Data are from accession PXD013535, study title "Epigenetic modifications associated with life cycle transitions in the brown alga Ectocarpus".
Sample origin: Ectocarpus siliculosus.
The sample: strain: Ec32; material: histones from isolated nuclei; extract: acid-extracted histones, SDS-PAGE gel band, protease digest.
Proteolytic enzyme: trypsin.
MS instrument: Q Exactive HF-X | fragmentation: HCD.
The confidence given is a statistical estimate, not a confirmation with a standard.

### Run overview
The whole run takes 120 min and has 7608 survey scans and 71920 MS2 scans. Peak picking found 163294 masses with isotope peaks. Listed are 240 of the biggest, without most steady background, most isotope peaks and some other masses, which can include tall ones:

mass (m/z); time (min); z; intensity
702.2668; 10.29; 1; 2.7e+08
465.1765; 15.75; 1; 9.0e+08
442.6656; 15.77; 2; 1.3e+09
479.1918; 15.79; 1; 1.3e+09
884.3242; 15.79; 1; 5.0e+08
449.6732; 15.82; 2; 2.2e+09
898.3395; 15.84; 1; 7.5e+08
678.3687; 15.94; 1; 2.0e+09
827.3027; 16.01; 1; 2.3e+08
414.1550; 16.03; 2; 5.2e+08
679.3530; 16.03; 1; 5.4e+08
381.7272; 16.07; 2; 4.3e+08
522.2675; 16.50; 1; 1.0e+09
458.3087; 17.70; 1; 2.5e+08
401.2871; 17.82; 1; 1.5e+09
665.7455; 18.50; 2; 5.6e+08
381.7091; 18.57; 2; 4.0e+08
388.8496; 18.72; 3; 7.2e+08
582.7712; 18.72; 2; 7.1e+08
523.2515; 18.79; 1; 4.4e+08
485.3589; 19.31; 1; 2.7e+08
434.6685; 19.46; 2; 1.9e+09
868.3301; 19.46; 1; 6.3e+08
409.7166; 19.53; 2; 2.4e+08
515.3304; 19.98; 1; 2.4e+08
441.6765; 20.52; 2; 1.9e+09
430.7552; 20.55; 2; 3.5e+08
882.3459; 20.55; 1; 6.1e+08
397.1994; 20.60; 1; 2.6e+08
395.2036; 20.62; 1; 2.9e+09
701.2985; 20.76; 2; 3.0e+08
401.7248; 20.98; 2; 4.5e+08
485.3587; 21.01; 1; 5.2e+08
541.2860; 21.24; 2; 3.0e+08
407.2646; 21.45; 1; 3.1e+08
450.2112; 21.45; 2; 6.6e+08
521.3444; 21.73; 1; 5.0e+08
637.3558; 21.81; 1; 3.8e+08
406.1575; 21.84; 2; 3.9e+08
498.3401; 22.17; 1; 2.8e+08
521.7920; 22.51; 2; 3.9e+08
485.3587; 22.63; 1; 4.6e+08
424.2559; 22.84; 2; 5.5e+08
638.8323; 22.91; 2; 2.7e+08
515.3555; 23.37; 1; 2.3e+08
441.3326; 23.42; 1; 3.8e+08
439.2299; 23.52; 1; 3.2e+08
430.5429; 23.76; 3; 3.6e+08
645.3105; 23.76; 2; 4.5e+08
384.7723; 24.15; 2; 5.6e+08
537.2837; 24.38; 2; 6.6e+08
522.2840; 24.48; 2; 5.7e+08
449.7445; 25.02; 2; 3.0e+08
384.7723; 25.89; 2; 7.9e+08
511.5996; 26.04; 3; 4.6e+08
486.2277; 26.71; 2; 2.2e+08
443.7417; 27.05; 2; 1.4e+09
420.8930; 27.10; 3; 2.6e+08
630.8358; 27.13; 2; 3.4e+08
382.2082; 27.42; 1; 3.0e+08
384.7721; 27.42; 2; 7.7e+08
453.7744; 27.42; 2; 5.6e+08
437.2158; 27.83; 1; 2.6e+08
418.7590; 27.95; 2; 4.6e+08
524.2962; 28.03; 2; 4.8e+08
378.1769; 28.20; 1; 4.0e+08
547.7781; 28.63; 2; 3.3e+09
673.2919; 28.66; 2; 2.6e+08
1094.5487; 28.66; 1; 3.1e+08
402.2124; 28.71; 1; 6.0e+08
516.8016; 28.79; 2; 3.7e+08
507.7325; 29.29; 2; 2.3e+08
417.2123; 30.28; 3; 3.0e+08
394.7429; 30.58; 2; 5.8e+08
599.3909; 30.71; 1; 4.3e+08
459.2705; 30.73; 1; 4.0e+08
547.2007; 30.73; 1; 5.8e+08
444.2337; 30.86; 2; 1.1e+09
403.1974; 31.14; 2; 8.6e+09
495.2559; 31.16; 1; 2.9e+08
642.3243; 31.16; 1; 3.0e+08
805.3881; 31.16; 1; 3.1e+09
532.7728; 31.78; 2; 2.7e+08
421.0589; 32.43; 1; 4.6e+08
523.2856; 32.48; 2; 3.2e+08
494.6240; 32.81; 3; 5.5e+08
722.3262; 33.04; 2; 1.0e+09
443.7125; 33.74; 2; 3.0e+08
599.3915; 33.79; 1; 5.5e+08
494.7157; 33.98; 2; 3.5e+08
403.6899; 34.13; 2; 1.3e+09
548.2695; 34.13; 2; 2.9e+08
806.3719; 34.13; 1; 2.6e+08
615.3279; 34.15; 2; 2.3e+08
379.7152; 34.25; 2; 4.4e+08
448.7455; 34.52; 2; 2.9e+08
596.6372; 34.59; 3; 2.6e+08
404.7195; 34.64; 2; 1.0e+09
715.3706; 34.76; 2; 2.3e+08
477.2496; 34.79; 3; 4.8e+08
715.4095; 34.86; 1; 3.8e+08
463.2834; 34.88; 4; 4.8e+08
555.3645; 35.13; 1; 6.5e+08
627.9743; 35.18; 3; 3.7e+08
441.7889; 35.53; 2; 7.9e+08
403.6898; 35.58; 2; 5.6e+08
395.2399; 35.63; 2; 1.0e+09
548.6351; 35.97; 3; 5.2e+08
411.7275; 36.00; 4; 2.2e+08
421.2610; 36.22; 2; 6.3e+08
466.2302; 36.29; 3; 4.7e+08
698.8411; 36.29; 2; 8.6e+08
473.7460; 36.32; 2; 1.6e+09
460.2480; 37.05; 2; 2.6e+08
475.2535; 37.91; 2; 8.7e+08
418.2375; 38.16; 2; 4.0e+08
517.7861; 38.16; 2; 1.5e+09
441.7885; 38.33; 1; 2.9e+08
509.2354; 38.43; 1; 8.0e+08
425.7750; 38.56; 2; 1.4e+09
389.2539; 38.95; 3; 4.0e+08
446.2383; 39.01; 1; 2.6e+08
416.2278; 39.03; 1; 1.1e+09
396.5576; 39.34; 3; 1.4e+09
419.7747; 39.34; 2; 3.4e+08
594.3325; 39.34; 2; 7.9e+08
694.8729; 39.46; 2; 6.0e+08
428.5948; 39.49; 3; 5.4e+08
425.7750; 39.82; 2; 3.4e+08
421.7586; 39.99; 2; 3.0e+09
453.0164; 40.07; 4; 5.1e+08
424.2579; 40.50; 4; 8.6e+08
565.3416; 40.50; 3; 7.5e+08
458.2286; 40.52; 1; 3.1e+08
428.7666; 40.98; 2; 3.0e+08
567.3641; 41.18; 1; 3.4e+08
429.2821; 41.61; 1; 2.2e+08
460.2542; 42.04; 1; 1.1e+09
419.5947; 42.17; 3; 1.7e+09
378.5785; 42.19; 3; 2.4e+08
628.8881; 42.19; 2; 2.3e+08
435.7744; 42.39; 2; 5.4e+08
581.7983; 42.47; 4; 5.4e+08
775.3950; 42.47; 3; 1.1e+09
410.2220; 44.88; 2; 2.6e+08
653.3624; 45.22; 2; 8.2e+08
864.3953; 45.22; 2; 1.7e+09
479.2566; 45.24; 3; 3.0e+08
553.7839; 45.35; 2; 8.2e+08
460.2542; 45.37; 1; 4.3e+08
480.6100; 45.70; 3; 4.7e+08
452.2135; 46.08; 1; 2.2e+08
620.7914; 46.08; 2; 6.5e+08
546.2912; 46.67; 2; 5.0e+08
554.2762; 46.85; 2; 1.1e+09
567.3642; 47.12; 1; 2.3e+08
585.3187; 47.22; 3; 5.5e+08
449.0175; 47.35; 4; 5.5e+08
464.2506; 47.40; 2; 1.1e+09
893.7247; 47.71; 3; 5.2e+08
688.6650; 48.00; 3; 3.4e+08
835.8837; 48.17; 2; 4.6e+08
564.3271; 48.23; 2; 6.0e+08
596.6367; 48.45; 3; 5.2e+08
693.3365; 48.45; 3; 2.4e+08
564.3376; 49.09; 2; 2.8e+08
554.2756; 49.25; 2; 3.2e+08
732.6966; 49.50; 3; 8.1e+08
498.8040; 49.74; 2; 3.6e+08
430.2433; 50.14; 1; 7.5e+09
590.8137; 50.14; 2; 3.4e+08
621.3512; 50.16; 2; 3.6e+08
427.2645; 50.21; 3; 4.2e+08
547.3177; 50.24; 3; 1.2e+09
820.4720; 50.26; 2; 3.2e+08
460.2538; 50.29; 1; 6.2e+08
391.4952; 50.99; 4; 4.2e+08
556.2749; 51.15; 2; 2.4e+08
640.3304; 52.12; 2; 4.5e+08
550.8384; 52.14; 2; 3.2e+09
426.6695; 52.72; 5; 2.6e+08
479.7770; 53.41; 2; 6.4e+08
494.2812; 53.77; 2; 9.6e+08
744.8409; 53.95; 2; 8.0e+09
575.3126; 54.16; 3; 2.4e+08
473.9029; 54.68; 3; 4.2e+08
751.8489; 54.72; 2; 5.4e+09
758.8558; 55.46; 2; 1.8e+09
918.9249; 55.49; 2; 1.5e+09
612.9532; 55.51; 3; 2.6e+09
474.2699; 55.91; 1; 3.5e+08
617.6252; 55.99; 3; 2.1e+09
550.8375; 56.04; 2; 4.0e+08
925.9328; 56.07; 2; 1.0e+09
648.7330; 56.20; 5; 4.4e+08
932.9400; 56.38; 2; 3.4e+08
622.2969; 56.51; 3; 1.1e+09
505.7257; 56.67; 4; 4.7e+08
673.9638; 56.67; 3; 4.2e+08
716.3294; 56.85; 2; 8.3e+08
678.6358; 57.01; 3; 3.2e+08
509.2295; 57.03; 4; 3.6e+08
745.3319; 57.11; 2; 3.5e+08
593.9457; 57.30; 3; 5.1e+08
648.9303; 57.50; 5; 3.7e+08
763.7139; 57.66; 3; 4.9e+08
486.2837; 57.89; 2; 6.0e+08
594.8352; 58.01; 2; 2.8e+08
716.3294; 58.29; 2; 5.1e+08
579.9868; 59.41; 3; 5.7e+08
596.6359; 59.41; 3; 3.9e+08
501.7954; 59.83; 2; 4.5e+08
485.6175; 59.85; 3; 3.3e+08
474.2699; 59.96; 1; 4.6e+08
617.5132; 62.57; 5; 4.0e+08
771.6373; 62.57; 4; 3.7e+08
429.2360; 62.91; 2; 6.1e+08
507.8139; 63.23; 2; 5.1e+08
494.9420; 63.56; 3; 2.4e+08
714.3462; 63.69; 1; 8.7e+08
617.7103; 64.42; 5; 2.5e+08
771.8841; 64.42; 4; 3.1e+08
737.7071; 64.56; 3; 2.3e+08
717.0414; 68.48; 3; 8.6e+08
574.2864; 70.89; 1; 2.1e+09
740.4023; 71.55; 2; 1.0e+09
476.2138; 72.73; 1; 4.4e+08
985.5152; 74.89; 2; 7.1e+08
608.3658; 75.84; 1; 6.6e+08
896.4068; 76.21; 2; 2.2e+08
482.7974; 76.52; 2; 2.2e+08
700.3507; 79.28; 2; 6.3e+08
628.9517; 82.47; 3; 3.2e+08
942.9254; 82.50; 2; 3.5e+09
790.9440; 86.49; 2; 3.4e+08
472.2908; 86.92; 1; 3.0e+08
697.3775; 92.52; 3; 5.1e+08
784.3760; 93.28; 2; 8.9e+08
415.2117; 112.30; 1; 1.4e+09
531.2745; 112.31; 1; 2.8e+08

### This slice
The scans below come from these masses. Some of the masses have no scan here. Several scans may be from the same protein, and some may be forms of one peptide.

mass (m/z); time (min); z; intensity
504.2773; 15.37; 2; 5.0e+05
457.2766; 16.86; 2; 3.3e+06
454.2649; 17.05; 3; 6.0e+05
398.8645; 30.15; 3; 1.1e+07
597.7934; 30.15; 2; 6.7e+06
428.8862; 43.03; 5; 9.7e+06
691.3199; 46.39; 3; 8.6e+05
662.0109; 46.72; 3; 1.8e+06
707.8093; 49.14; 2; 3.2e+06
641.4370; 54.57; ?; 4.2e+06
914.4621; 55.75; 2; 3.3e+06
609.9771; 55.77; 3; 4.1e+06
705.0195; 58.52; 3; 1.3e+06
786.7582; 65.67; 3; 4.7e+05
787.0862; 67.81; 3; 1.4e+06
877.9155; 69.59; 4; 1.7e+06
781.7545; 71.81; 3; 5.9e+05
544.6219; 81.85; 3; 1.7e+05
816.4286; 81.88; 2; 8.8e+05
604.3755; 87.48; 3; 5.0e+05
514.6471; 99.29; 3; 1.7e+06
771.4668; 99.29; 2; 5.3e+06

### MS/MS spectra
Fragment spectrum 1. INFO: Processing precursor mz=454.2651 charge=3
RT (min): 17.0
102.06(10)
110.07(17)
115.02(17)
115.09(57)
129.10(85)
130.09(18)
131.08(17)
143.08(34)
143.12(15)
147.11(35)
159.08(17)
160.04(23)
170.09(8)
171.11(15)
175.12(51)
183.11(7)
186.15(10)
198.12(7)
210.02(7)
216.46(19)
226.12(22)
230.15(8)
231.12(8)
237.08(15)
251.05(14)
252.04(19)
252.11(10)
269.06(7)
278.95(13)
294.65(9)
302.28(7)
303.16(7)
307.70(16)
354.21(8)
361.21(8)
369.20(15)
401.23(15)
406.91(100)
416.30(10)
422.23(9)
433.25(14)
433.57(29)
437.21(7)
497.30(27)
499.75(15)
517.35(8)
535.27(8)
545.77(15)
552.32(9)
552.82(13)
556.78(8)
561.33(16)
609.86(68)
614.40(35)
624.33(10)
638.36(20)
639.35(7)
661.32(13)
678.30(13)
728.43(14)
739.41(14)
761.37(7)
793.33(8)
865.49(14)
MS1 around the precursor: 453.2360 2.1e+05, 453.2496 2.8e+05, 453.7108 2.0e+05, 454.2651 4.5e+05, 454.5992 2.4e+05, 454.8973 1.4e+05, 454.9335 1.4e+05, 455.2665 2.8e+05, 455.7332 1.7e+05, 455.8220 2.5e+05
Explained peaks:
406.91 → y10^3+
609.86 → y10^2+
115.09 → a2
175.12 → y1
614.40 → y5
143.08 → b2
497.30 → y8^2+
110.07 → immonium H
561.33 → y9^2+
307.70 → y5^2+
728.43 → y6
433.25 → y7^2+
865.49 → y7
552.82 → y9-NH3^2+
416.30 → y3
552.32 → y9-H2O^2+
517.35 → y4
354.21 → int PQK
Proposed peptides:
1. AAPQKHNPTKLR	near certain, 99%

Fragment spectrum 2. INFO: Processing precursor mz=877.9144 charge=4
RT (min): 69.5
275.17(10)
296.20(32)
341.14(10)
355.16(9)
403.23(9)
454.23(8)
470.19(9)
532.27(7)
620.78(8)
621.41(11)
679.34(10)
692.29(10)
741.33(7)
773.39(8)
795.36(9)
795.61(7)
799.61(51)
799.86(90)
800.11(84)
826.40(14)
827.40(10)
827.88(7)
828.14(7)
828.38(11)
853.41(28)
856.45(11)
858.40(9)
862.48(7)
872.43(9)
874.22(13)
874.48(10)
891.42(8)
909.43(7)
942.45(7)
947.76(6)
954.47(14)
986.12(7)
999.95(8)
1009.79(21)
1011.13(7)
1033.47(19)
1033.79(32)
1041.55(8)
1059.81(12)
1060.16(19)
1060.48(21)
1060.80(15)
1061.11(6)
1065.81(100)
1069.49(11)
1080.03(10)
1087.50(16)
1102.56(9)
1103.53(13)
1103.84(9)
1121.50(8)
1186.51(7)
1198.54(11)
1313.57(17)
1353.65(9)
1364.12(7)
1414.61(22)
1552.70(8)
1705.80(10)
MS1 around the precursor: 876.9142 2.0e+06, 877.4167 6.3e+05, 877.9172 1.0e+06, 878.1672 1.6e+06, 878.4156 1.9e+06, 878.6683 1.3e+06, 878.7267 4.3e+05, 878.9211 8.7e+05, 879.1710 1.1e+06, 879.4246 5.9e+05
Explained peaks:
1065.81 → y28^3+
799.86 → y28^4+ isotope
800.11 → y28^4+ 2nd isotope
799.61 → y28^4+
296.20 → b3-H2O
1414.61 → y12
1009.79 → y26^3+
1033.47 → b10
1313.57 → y11
954.47 → y8
826.40 → y7
1103.53 → y29^3+
1198.54 → y10
1069.49 → y9
679.34 → y6
275.17 → y3
355.16 → int PAAD
470.19 → int PAADD
403.23 → y4
1121.50 → b30^3+
986.12 → y25^3+
532.27 → y5
909.43 → y23^3+
827.88 → y29^4+
947.76 → y24^3+
Proposed peptides:
1. VTIPAADDSYFTREEVATKTDEDQFFEQGAK	near certain, 99%

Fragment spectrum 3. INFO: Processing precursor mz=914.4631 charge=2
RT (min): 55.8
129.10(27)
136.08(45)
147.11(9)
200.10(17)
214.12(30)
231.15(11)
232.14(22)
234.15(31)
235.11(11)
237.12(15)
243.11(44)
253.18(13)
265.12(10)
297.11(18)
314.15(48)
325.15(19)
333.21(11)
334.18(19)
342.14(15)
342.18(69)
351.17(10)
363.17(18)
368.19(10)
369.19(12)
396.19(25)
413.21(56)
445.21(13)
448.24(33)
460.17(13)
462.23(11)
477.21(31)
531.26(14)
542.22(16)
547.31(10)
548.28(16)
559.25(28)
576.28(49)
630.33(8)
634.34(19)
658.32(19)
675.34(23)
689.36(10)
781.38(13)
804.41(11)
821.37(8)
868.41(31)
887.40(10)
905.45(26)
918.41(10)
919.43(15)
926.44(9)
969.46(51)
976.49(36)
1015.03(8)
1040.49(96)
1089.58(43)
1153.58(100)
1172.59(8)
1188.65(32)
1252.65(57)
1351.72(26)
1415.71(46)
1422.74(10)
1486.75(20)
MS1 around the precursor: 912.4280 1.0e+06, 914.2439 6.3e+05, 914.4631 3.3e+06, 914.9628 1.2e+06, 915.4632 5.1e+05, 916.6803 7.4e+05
Explained peaks:
1153.58 → y11
1040.49 → y10
342.18 → b3
1252.65 → y12
413.21 → b4
969.46 → y9
576.28 → b5
314.15 → int NQA
1415.71 → y13
136.08 → immonium Y
243.11 → int NQ
1089.58 → y11-CH4SO
976.49 → y10-CH4SO
448.24 → y4
1188.65 → y12-CH4SO
868.41 → y8
234.15 → y2
477.21 → int NQAY
214.12 → b2
559.25 → b5-NH3
129.10 → y1-H2O
905.45 → precursor-H2O^2+
1351.72 → y13-CH4SO
396.19 → b4-NH3
675.34 → b6
1486.75 → y14
325.15 → b3-NH3
334.18 → int AYV
634.34 → y6
658.32 → b6-NH3
363.17 → int QAY
200.10 → int QA
548.28 → a5
781.38 → y7
235.11 → int AY
333.21 → y3
804.41 → y8-CH4SO
462.23 → int QAYV
547.31 → y5
147.11 → y1
Proposed peptides:
1. VNQAYVIATSM[Oxidation]SVDVSK	near certain, 99%

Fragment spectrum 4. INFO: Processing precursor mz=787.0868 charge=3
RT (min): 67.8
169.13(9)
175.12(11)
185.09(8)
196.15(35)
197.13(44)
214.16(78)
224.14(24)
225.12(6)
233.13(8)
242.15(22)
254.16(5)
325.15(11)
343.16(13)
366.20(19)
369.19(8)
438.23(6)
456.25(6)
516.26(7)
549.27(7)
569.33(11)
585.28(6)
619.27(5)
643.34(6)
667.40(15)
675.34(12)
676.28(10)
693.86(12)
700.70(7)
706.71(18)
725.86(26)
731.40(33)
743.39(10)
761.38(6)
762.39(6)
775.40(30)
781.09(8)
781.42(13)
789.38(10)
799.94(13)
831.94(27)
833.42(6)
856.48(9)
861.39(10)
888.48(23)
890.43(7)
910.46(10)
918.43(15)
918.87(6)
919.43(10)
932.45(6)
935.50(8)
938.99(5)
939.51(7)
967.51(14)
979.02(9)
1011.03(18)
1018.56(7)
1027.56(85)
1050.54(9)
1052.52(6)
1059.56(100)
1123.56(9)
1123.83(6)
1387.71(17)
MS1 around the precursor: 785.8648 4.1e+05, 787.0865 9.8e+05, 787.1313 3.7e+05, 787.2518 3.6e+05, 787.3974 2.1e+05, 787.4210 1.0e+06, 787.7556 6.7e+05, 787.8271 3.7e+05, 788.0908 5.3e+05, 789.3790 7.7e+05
Explained peaks:
1059.56 → y20^2+
1027.56 → y20-CH4SO^2+
214.16 → a2
197.13 → int VP
731.40 → y6
775.40 → y14^2+
831.94 → y15^2+
725.86 → y13^2+
224.14 → b2-H2O
888.48 → y16^2+
242.15 → b2
366.20 → y6^2+
706.71 → y20^3+
1011.03 → y19^2+
667.40 → y6-CH4SO
967.51 → y18^2+
781.42 → precursor-H2O^3+ isotope
799.94 → y15-CH4SO^2+
343.16 → int PSGT
675.34 → y12^2+
693.86 → y13-CH4SO^2+
175.12 → y1
569.33 → int PSGTLL
743.39 → y14-CH4SO^2+
1050.54 → y20-H2O^2+
979.02 → y19-CH4SO^2+
169.13 → int VP-CO
856.48 → y16-CH4SO^2+
185.09 → int PS
781.09 → precursor-H2O^3+
643.34 → y12-CH4SO^2+
456.25 → int PSGTL
225.12 → b2-NH3
619.27 → int PYSVN[Deamidated]G
Proposed peptides:
1. QLPSGTLLVTGPYSVN[Deamidated]GVPM[Oxidation]RR	near certain, 98%

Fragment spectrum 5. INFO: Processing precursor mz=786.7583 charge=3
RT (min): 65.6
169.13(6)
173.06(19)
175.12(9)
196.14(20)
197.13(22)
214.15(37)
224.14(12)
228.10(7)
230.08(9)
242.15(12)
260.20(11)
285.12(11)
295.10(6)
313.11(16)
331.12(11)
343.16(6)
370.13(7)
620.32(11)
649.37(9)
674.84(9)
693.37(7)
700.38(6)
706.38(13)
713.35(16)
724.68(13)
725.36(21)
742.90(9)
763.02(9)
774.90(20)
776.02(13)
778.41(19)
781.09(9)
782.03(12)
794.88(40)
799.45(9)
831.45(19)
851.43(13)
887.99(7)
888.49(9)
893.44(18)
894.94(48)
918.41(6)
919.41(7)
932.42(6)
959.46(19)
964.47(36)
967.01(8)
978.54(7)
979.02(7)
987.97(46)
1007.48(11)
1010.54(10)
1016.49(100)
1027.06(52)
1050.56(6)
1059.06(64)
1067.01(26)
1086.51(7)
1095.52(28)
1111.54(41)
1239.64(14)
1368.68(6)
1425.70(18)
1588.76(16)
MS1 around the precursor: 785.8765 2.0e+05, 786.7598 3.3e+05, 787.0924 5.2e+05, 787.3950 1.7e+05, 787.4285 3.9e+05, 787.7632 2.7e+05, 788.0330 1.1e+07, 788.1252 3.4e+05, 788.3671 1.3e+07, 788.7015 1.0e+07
Compared with scan 4, this peptide measures about 0.99 Da lighter. The peaks in common include scan 4's b2 and y1. Moved by the same mass, divided by the ion's charge: that scan's y12^2+ to 674.84, y13^2+ to 725.36, y14^2+ to 774.90, y15^2+ to 831.45, y16^2+ to 887.99.
Explained peaks:
1059.06 → y20^2+
1027.06 → y20-CH4SO^2+
214.15 → a2
725.36 → y13^2+
774.90 → y14^2+
831.45 → y15^2+
706.38 → y20^3+
242.15 → b2
224.14 → b2-H2O
1010.54 → y19^2+
799.45 → y15-CH4SO^2+
888.49 → y16^2+ isotope
674.84 → y12^2+
175.12 → y1
742.90 → y14-CH4SO^2+
781.09 → precursor-NH3^3+
967.01 → y18^2+
887.99 → y16^2+
693.37 → y13-CH4SO^2+
978.54 → y19-CH4SO^2+
343.16 → int PSGT
Proposed peptides:
1. QLPSGTLLVTGPYSVNGVPM[Oxidation]RR	very likely, 90%

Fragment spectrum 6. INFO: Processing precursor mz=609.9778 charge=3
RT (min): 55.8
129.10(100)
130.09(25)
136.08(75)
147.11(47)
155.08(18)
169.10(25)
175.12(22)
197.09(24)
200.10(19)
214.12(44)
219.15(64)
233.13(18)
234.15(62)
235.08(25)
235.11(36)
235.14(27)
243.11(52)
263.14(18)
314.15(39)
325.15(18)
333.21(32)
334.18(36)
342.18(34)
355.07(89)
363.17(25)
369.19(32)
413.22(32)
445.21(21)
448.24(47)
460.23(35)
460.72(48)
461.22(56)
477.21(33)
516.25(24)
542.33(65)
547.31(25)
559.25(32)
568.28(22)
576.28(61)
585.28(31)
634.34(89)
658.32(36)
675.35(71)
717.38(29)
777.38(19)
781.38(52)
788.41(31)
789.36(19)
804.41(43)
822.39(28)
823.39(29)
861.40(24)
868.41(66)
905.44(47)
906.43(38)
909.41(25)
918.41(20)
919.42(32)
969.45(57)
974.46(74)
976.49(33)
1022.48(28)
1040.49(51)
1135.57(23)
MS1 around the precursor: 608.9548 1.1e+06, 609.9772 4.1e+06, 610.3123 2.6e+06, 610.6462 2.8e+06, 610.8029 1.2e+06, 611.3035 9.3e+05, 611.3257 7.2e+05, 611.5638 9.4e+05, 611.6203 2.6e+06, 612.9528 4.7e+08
The same neutral mass as scan 3, in a different charge state and at about the same time. Recurring here: scan 3's y3, y4, y5, y6, y7, y8, y9 and y10.
Explained peaks:
129.10 → y1-H2O
634.34 → y6
136.08 → immonium Y
675.35 → b6
868.41 → y8
234.15 → y2
576.28 → b5
969.45 → y9
243.11 → int NQ
781.38 → y7
1040.49 → y10
448.24 → y4
147.11 → y1
214.12 → b2
804.41 → y8-CH4SO
314.15 → int NQA
658.32 → b6-NH3
235.11 → int AY
334.18 → int AYV
342.18 → b3
976.49 → y10-CH4SO
477.21 → int NQAY
413.22 → b4
333.21 → y3
559.25 → b5-NH3
717.38 → y7-CH4SO
1022.48 → y10-H2O
235.14 → int YV-CO
363.17 → int QAY
547.31 → y5
130.09 → y1-NH3
235.08 → int SM[Oxidation]
197.09 → b2-NH3
1135.57 → y11-H2O
568.28 → y11-H2O^2+
200.10 → int QA
263.14 → int YV
325.15 → b3-NH3
Proposed peptides:
1. VNQAYVIATSM[Oxidation]SVDVSK	near certain, 99%

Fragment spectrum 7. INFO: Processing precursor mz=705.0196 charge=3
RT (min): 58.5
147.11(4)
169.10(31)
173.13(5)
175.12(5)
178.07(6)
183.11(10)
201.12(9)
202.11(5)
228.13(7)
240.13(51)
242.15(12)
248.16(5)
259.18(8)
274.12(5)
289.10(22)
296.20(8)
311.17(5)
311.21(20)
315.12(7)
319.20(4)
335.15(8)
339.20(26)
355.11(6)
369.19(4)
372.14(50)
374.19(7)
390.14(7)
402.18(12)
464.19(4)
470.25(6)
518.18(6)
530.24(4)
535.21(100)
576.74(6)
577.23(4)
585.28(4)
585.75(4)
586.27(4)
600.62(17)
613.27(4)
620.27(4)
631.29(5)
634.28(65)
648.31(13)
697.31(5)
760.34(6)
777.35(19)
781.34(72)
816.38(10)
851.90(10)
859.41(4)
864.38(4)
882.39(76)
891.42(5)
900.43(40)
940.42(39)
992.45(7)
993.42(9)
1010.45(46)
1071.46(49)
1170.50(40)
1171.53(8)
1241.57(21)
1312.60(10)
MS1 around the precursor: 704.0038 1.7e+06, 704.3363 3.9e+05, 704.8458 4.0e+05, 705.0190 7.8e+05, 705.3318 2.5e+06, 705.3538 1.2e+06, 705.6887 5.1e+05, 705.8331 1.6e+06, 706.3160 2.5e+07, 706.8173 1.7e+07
Explained peaks:
900.43 → y16^2+
600.62 → y16^3+
851.90 → y15^2+
183.11 → b2-H2O
816.38 → y14^2+
201.12 → b2
296.20 → b3-H2O
173.13 → a2
891.42 → y16-H2O^2+
248.16 → y2
319.20 → y3
147.11 → y1
Proposed peptides:
1. VTIPAADDSYFTREEVATK	very likely, 90%

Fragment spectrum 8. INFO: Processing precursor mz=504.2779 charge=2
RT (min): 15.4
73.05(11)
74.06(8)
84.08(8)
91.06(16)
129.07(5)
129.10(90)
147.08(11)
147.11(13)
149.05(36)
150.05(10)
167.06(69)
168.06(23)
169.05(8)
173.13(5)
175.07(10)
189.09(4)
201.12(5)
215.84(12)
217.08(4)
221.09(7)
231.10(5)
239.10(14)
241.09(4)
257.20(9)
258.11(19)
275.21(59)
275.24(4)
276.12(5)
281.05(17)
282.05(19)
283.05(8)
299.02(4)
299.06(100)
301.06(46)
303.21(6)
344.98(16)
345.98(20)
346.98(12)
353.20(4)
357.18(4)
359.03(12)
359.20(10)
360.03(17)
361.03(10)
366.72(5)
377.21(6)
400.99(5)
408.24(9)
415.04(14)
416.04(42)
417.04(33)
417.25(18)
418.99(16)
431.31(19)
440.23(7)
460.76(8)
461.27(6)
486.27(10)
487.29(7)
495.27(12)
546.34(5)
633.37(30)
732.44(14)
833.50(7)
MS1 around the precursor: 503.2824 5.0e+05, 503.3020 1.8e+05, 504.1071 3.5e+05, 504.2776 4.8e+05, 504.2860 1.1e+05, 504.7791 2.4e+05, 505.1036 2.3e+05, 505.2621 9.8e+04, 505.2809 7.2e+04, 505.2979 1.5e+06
Explained peaks:
129.10 → y1-H2O
633.37 → y5
431.31 → y3
258.11 → b3-H2O
417.25 → y7^2+
732.44 → y6
147.11 → y1
495.27 → precursor-H2O^2+
147.08 → a2
175.07 → b2
408.24 → y7-H2O^2+
74.06 → immonium T
460.76 → y8^2+
84.08 → immonium K-NH3
833.50 → y7
303.21 → y2
276.12 → b3
366.72 → y6^2+
546.34 → y4
357.18 → b4-H2O
Proposed peptides:
1. SSTVSDKRK	near certain, 99%

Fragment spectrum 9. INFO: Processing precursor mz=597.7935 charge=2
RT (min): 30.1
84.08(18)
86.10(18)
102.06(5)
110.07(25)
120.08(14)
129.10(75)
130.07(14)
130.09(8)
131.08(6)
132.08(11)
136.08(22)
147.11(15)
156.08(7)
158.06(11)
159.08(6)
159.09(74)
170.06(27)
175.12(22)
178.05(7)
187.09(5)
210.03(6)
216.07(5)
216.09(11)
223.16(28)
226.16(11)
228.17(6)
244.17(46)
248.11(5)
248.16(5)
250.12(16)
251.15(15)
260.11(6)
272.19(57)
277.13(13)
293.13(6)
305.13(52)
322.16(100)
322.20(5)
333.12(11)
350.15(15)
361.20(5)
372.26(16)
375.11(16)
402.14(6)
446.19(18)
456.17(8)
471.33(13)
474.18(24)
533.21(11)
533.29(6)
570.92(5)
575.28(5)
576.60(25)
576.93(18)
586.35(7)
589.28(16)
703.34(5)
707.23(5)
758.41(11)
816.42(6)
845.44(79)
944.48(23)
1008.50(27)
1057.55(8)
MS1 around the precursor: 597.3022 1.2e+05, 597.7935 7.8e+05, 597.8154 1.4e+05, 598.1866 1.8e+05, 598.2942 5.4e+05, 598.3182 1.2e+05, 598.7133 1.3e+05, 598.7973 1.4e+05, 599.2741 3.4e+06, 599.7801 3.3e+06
Explained peaks:
322.16 → a2
845.44 → y8
129.10 → y1-H2O
159.09 → immonium W
244.17 → y2
1008.50 → y9
136.08 → immonium Y
84.08 → immonium K-NH3
375.11 → int SGDD
589.28 → precursor-NH3^2+
372.26 → y3
147.11 → y1
350.15 → b2
471.33 → y4
758.41 → y7
226.16 → y2-H2O
130.09 → y1-NH3
586.35 → y5
Proposed peptides:
1. WYSGDDVKPK	near certain, 99%

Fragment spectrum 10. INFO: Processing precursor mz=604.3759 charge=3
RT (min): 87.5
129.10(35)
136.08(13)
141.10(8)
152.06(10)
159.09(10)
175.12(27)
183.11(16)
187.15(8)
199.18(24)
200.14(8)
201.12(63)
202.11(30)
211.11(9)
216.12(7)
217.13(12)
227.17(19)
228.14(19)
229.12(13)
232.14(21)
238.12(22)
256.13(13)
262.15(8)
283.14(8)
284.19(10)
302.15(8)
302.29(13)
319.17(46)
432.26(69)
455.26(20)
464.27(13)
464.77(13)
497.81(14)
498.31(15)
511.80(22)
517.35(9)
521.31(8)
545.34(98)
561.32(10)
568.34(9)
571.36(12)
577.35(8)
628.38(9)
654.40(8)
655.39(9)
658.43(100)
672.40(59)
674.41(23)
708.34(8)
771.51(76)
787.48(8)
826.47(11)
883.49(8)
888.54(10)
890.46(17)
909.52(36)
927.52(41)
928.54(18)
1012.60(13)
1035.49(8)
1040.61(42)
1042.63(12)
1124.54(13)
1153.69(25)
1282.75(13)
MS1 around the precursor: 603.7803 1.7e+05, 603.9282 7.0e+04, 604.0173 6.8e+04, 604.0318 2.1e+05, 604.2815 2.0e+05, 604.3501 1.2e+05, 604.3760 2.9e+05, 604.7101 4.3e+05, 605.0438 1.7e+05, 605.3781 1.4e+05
Explained peaks:
658.43 → y6
545.34 → y5
771.51 → y7
432.26 → y4
201.12 → int LS
672.40 → b6
319.17 → y3
1040.61 → b10
927.52 → b9
909.52 → b9-H2O
175.12 → y1
1153.69 → b11
199.18 → int IL-CO
238.12 → int TPG-H2O
511.80 → b10-H2O^2+
232.14 → y2
455.26 → b9-H2O^2+
227.17 → int IL
183.11 → int LS-H2O
256.13 → int TPG
464.77 → b9^2+ isotope
464.27 → b9^2+
571.36 → b5
826.47 → b8
568.34 → b11-H2O^2+
302.15 → y3-NH3
577.35 → b11^2+
654.40 → b6-H2O
Proposed peptides:
1. LRSTITPGTILILLSGR	near certain, 99%

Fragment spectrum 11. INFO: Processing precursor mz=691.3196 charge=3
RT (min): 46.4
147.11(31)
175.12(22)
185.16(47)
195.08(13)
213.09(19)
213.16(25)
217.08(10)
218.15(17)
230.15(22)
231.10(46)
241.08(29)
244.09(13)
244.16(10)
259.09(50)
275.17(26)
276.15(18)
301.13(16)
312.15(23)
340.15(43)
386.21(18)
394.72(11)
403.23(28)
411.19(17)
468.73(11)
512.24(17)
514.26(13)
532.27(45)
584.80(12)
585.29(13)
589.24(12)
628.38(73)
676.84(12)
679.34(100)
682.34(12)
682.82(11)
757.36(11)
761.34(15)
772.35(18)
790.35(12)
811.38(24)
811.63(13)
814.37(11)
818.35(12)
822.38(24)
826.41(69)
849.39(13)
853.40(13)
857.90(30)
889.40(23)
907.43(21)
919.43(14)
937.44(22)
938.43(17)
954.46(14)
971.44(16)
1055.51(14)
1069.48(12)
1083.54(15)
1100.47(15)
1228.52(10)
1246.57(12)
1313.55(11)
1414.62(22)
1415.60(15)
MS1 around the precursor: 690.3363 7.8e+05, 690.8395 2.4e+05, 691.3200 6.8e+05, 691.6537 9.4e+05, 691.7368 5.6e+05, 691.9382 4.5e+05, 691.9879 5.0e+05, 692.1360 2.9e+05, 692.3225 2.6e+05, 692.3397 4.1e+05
Compared with scan 2, the neutral mass is about 1436.69 Da lighter. Shared peaks include scan 2's y4, y5, y6, y7, y8, y9, y11 and y12.
Explained peaks:
679.34 → y6
826.41 → y7
259.09 → b2
231.10 → a2
532.27 → y5
340.15 → b3-H2O
147.11 → y1
857.90 → y15^2+
241.08 → b2-H2O
403.23 → y4
275.17 → y3
822.38 → y14^2+
937.44 → y8-NH3
230.15 → int TK
1414.62 → y12
907.43 → y16^2+
386.21 → y4-NH3
218.15 → y2
411.19 → b4-H2O
512.24 → b5-H2O
1100.47 → b10-H2O
954.46 → y8
514.26 → y5-H2O
849.39 → y15-NH3^2+
244.09 → int DQ
1069.48 → y9
1313.55 → y11
468.73 → y8-H2O^2+
217.08 → int TD
1228.52 → b11-H2O
Proposed peptides:
1. EEVATKTDEDQFFEQGAK	near certain, 99%

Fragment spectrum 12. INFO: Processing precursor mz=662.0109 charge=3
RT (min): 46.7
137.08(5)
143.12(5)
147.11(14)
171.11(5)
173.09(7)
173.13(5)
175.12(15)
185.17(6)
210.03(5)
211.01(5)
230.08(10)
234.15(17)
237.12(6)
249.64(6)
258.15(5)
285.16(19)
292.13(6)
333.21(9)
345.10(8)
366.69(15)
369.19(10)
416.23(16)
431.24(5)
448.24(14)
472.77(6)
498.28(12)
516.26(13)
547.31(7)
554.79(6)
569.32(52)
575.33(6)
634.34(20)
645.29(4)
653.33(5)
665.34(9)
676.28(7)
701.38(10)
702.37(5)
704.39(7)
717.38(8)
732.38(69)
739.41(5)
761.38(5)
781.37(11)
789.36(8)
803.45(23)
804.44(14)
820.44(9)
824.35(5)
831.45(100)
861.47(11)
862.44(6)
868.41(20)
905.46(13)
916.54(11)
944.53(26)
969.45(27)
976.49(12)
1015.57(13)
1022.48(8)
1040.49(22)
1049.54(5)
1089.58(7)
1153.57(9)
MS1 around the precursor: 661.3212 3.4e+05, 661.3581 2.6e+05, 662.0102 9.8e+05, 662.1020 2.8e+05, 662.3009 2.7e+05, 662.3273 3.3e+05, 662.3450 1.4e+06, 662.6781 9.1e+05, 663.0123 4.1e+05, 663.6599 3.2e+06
Relative to scan 3, this peptide measures about 156.10 Da heavier. Recurring here: that scan's y4, y5, y6, y7, y8, y9, y10 and y11. Moved by the same mass: scan 3's b3 to 498.28 (b4 here), b4 to 569.32 (b5 here), b5 to 732.38 (b6 here), b6 to 831.45 (b7 here).
Explained peaks:
831.45 → b7
732.38 → b6
569.32 → b5
969.45 → y9
944.53 → b8
803.45 → a7
1040.49 → y10
868.41 → y8
634.34 → y6
285.16 → b5^2+
234.15 → y2
416.23 → b7^2+
366.69 → b6^2+
448.24 → y4
147.11 → y1
1015.57 → b9
905.46 → y17-H2O^2+
976.49 → y10-CH4SO
498.28 → b4
916.54 → a8
781.37 → y7
1153.57 → y11
333.21 → y3
1022.48 → y10-H2O
717.38 → y7-CH4SO
547.31 → y5
1089.58 → y11-CH4SO
704.39 → a6
173.09 → int AT
472.77 → b8^2+
249.64 → b4^2+
Proposed peptides:
1. RVNQAYVIATSM[Oxidation]SVDVSK	near certain, 99%

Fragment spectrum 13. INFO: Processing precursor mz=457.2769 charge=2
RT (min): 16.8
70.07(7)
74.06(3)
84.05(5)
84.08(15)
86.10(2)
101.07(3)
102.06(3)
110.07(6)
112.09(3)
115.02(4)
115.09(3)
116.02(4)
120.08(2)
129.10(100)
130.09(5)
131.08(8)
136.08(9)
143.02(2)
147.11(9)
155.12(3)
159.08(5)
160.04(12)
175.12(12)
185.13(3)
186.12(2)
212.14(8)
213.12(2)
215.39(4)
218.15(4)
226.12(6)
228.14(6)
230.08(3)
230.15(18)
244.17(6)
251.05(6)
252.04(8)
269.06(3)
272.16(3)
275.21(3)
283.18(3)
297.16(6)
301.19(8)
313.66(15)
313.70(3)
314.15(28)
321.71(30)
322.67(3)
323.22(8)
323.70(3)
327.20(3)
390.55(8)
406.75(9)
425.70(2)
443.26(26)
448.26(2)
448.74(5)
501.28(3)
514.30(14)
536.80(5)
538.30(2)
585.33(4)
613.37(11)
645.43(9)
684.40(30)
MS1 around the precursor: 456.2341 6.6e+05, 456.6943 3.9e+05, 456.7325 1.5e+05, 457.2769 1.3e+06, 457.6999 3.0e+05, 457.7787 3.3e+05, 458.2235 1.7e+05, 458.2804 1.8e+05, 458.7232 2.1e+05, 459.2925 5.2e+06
Explained peaks:
129.10 → y1-H2O
684.40 → y7
443.26 → y4
230.15 → b2
84.08 → immonium K-NH3
514.30 → y5
613.37 → y6
147.11 → y1
406.75 → y8^2+
301.19 → b3
212.14 → b2-H2O
70.07 → immonium P
297.16 → int APQ
84.05 → immonium Q-NH3
130.09 → y1-NH3
218.15 → y2
283.18 → b3-H2O
101.07 → immonium Q
74.06 → a1
213.12 → b2-NH3
Proposed peptides:
1. TKAVAPQAK	near certain, 99%

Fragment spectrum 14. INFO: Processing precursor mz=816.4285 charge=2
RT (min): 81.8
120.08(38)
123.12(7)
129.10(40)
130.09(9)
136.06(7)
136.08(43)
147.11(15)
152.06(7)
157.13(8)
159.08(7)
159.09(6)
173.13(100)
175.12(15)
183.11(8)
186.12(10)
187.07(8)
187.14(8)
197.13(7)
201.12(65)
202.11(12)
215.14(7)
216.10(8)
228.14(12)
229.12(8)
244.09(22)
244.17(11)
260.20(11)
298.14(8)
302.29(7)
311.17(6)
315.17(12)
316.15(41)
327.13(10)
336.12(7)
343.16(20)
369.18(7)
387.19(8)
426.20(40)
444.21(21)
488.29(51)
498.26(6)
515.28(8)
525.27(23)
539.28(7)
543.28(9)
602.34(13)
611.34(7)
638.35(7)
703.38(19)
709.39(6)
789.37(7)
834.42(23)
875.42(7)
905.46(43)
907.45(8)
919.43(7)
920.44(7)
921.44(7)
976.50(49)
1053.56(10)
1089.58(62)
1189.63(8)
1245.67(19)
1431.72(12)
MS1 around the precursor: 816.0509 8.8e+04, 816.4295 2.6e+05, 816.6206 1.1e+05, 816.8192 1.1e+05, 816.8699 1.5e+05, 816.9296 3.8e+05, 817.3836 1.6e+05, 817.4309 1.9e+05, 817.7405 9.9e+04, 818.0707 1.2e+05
Explained peaks:
173.13 → a2
201.12 → b2
1089.58 → y10
488.29 → y4
976.50 → y9
905.46 → y8
316.15 → b3
129.10 → y1-H2O
426.20 → b5-H2O
834.42 → y7
525.27 → b6-H2O
244.09 → int DAG
444.21 → b5
343.16 → int VDAG
703.38 → y6
1245.67 → y12
147.11 → y1
602.34 → y5
228.14 → int AGV
1431.72 → y14
260.20 → y2
130.09 → y1-NH3
543.28 → b6
183.11 → b2-H2O
216.10 → int TN
187.07 → int DA
387.19 → b4
298.14 → b3-H2O
515.28 → a6
638.35 → b7-H2O
159.08 → int DA-CO
709.39 → b8-H2O
Proposed peptides:
1. TVDAGVLAAMTNPMLK	near certain, 99%

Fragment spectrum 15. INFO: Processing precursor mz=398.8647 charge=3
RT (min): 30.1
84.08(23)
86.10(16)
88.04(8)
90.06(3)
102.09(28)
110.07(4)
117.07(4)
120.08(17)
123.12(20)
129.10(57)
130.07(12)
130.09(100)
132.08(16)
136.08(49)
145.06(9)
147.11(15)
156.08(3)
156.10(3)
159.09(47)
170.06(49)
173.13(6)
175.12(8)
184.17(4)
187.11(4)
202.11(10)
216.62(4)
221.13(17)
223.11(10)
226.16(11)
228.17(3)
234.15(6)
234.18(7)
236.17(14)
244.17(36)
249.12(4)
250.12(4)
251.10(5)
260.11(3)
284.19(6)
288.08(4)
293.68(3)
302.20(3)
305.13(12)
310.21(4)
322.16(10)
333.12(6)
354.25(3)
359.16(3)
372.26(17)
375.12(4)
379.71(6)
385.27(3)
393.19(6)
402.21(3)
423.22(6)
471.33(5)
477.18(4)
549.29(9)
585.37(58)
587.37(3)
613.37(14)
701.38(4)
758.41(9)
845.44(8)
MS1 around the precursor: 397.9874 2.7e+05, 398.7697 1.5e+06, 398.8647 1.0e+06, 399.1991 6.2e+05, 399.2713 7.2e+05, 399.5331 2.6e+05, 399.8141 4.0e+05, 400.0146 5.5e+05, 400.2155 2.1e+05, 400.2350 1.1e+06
The same neutral mass as scan 9, in a different charge state and at about the same time. The peaks in common include scan 9's y1, y2, y3, y4, y7 and y8.
Explained peaks:
130.09 → y1-NH3
129.10 → y1-H2O
136.08 → immonium Y
159.09 → immonium W
244.17 → y2
84.08 → immonium K-NH3
372.26 → y3
147.11 → y1
236.17 → y4^2+
226.16 → y2-H2O
322.16 → a2
758.41 → y7
845.44 → y8
88.04 → immonium D
423.22 → y8^2+
393.19 → precursor-NH3^3+
379.71 → y7^2+
471.33 → y4
375.12 → int SGDD
701.38 → y6
288.08 → int GDD
354.25 → y3-H2O
293.68 → y5^2+
Proposed peptides:
1. WYSGDDVKPK	near certain, 99%

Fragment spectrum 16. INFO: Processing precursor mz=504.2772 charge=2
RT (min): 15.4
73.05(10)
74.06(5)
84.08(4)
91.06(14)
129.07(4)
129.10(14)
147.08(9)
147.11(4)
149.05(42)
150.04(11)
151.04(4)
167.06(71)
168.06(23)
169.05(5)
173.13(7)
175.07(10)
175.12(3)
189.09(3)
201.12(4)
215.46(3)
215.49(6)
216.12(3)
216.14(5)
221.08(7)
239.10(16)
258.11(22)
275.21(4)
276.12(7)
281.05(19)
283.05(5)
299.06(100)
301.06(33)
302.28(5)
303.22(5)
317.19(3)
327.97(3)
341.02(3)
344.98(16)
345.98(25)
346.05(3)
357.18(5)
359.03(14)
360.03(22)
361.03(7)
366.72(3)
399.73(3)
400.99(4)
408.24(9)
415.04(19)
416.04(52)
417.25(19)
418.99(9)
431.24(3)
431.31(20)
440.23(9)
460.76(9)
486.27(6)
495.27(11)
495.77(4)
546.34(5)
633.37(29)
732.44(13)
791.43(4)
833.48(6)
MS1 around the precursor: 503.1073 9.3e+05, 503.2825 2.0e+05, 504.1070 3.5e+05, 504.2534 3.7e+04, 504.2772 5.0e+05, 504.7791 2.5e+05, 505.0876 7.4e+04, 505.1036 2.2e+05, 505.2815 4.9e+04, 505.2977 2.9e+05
The same precursor as scan 8 and at about the same time. Shared peaks include scan 8's y3, y4, y5, y6, y6^2+, y7, y7^2+ and y8^2+.
Explained peaks:
633.37 → y5
258.11 → b3-H2O
431.31 → y3
417.25 → y7^2+
129.10 → y1-H2O
732.44 → y6
495.27 → precursor-H2O^2+
175.07 → b2
147.08 → a2
408.24 → y7-H2O^2+
460.76 → y8^2+
276.12 → b3
833.48 → y7
303.22 → y2
74.06 → immonium T
357.18 → b4-H2O
546.34 → y4
84.08 → immonium K-NH3
147.11 → y1
495.77 → precursor-NH3^2+
366.72 → y6^2+
317.19 → y5^2+
Proposed peptides:
1. SSTVSDKRK	near certain, 99%

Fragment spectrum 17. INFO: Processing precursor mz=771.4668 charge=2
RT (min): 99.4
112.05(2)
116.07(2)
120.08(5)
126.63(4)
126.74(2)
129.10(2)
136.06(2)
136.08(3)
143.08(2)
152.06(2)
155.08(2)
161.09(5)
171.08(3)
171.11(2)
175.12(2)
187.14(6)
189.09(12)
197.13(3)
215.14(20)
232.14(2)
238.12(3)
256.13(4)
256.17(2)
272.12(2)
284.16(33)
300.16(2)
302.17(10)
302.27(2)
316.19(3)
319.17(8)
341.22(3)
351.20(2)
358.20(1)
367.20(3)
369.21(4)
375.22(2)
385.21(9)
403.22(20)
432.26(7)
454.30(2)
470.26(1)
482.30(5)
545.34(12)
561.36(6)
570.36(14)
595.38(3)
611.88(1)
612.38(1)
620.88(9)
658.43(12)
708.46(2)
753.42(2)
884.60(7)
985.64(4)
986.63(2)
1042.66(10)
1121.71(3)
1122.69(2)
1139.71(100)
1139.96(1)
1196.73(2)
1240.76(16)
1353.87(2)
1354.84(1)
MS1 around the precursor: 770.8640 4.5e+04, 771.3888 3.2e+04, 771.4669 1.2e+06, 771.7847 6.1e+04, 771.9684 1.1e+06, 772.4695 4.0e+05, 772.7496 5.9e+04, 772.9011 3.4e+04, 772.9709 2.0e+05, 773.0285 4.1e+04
Against scan 10, this peptide measures about 269.19 Da lighter. Shared peaks include scan 10's y1, y2, y3, y4, y5 and y6. Shifted by that mass: that scan's b5 to 302.17 (b3 here), b6 to 403.22 (b4 here).
Explained peaks:
1139.71 → y11
284.16 → b3-H2O
403.22 → b4
215.14 → int TI
1240.76 → y12
570.36 → y11^2+
189.09 → b2
545.34 → y5
658.43 → y6
1042.66 → y10
302.17 → b3
620.88 → y12^2+
385.21 → b4-H2O
319.17 → y3
432.26 → y4
884.60 → y8
561.36 → y11-H2O^2+
187.14 → int TI-CO
161.09 → a2
482.30 → int PGTIL
369.21 → int ITPG
256.13 → int TPG
985.64 → y9
171.08 → b2-H2O
595.38 → int PGTILI
1121.71 → y11-H2O
197.13 → int TI-H2O
316.19 → int TIT
238.12 → int TPG-H2O
232.14 → y2
175.12 → y1
155.08 → int PG
1122.69 → y11-NH3
375.22 → a4
612.38 → y12-NH3^2+
611.88 → y12-H2O^2+
Proposed peptides:
1. STITPGTILILLSGR	near certain, 99%

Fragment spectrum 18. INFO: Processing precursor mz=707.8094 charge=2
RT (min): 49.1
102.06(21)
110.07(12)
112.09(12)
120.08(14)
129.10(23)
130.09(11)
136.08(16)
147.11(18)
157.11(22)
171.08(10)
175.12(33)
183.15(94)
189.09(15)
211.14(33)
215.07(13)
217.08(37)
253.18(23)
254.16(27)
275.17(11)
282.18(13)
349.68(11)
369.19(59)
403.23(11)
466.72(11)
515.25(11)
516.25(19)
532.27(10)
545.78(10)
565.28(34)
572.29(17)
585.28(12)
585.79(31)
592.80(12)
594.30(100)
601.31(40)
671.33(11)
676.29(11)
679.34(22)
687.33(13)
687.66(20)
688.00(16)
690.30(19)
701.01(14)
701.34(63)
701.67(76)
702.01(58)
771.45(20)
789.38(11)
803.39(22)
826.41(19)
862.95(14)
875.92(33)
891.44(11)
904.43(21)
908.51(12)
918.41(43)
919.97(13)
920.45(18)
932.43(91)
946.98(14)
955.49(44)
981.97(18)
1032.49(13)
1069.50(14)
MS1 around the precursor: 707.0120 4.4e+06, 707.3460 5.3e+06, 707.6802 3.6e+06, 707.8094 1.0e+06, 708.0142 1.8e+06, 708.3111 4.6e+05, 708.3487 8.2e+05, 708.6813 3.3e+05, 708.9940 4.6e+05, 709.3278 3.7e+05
Relative to scan 11, the neutral mass is about 657.33 Da lighter. Shared peaks include scan 11's y1, y3, y4, y5, y6, y7 and y9.
Explained peaks:
217.08 → b2
129.10 → y1-H2O
679.34 → y6
102.06 → immonium E
826.41 → y7
147.11 → y1
189.09 → a2
1069.50 → y9
120.08 → immonium F
515.25 → y5-NH3
403.23 → y4
130.09 → y1-NH3
275.17 → y3
532.27 → y5
Proposed peptides:
1. TDEDQFFEQGAK	very likely, 90%

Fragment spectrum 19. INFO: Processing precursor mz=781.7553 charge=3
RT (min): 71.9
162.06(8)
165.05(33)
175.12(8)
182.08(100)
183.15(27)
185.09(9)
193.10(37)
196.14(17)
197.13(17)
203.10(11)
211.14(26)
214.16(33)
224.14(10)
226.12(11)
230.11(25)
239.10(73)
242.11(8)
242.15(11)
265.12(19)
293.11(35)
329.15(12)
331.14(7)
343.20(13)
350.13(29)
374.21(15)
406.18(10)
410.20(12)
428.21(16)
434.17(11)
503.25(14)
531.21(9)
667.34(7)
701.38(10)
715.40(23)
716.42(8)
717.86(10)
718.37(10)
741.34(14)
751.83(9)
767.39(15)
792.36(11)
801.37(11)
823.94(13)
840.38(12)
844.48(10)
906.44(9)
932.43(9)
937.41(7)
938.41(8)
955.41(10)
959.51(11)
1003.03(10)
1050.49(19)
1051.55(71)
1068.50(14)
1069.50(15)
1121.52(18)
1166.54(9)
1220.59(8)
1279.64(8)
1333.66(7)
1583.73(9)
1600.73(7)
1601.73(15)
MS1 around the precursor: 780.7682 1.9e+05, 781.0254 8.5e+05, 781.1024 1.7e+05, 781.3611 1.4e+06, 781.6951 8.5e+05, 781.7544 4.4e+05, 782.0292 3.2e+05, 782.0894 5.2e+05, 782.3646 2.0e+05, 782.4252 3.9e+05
Against scan 4, the neutral mass is about 15.99 Da lighter. Shared peaks include scan 4's b2 and y1. Shifted by that mass, divided by the ion's charge: that scan's y6 to 715.40, y12^2+ to 667.34, y13^2+ to 717.86, y14^2+ to 767.39, y15^2+ to 823.94.
Explained peaks:
1051.55 → y20^2+
214.16 → a2
715.40 → y6
767.39 → y14^2+
823.94 → y15^2+
242.15 → b2
959.51 → y18^2+
224.14 → b2-H2O
718.37 → y13^2+ isotope
1003.03 → y19^2+
717.86 → y13^2+
242.11 → int PSG
175.12 → y1
1333.66 → y12
667.34 → y12^2+
Proposed peptides:
1. QLPSGTLLVTGPYSVN[Deamidated]GVPMRR	very likely, 85%
2. something else	long shot, 15%

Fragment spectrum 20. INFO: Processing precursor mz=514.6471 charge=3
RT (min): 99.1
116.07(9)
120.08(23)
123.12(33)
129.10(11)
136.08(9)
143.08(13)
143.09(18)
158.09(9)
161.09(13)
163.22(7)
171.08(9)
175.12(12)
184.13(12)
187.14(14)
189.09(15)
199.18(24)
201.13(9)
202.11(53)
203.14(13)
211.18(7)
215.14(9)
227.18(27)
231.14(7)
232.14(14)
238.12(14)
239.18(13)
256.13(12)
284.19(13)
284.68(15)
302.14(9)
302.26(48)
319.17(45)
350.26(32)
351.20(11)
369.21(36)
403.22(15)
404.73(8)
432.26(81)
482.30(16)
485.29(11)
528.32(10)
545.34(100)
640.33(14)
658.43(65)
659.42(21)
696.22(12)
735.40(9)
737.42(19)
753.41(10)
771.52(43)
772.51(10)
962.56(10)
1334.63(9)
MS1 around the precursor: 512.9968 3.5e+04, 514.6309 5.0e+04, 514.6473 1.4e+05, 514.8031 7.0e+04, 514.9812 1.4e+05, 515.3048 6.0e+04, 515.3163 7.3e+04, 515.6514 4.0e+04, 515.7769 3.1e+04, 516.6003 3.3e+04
The same neutral mass as scan 17, at another charge and at about the same time. The peaks in common include that scan's b2, b4, y1, y2, y3, y4, y5 and y6.
Explained peaks:
545.34 → y5
432.26 → y4
658.43 → y6
319.17 → y3
771.52 → y7
369.21 → int ITPG
227.18 → int IL
199.18 → int IL-CO
482.30 → int PGTIL
189.09 → b2
403.22 → b4
640.33 → b7-H2O
238.12 → int TPG-H2O
232.14 → y2
187.14 → int TI-CO
161.09 → a2
256.13 → int TPG
175.12 → y1
753.41 → b8-H2O
528.32 → y5-NH3
171.08 → b2-H2O
215.14 → int TI
201.13 → int LS
158.09 → y1-NH3
302.14 → y3-NH3
Proposed peptides:
1. STITPGTILILLSGR	near certain, 99%

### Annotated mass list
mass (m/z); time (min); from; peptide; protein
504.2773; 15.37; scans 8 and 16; SSTVSDKRK; 60S ribosomal protein L6 (D7G468)
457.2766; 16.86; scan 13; TKAVAPQAK; 60S ribosomal protein L6 (D7G468)
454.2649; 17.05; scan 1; AAPQKHNPTKLR; 60S ribosomal protein L6 (D7G468)
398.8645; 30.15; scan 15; WYSGDDVKPK; 60S ribosomal protein L6 (D7G468)
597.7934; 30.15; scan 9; WYSGDDVKPK; 60S ribosomal protein L6 (D7G468)
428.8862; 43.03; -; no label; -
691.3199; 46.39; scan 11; EEVATKTDEDQFFEQGAK; 60S ribosomal protein L6 (D7G468)
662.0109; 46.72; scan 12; RVNQAYVIATSM[Oxidation]SVDVSK; 60S ribosomal protein L6 (D7G468)
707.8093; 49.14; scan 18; TDEDQFFEQGAK; 60S ribosomal protein L6 (D7G468)
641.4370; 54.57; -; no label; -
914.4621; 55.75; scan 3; VNQAYVIATSM[Oxidation]SVDVSK; 60S ribosomal protein L6 (D7G468)
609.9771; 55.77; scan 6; VNQAYVIATSM[Oxidation]SVDVSK; 60S ribosomal protein L6 (D7G468)
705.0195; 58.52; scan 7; VTIPAADDSYFTREEVATK; 60S ribosomal protein L6 (D7G468)
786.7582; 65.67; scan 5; QLPSGTLLVTGPYSVNGVPM[Oxidation]RR; 60S ribosomal protein L6 (D7G468)
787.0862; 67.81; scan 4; QLPSGTLLVTGPYSVN[Deamidated]GVPM[Oxidation]RR; 60S ribosomal protein L6 (D7G468)
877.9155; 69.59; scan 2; VTIPAADDSYFTREEVATKTDEDQFFEQGAK; 60S ribosomal protein L6 (D7G468)
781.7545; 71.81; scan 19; QLPSGTLLVTGPYSVN[Deamidated]GVPMRR; 60S ribosomal protein L6 (D7G468)
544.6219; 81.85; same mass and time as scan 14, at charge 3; TVDAGVLAAMTNPMLK; 60S ribosomal protein L6 (D7G468)
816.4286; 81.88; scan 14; TVDAGVLAAMTNPMLK; 60S ribosomal protein L6 (D7G468)
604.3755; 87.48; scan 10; LRSTITPGTILILLSGR; 60S ribosomal protein L6 (D7G468)
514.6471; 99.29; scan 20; STITPGTILILLSGR; 60S ribosomal protein L6 (D7G468)
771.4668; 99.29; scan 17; STITPGTILILLSGR; 60S ribosomal protein L6 (D7G468)

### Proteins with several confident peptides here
- Scans 1, 2, 3, 4, 5, 6, 7, 8, 9, 10, 11, 12, 13, 14, 15, 16, 17, 18, 19 and 20: 14 peptides of 60S ribosomal protein L6 (Esi_0055_0025, D7G468). These scans cover residues 2-10, 14-50, 61-139 and 144-159 of its 179 residues.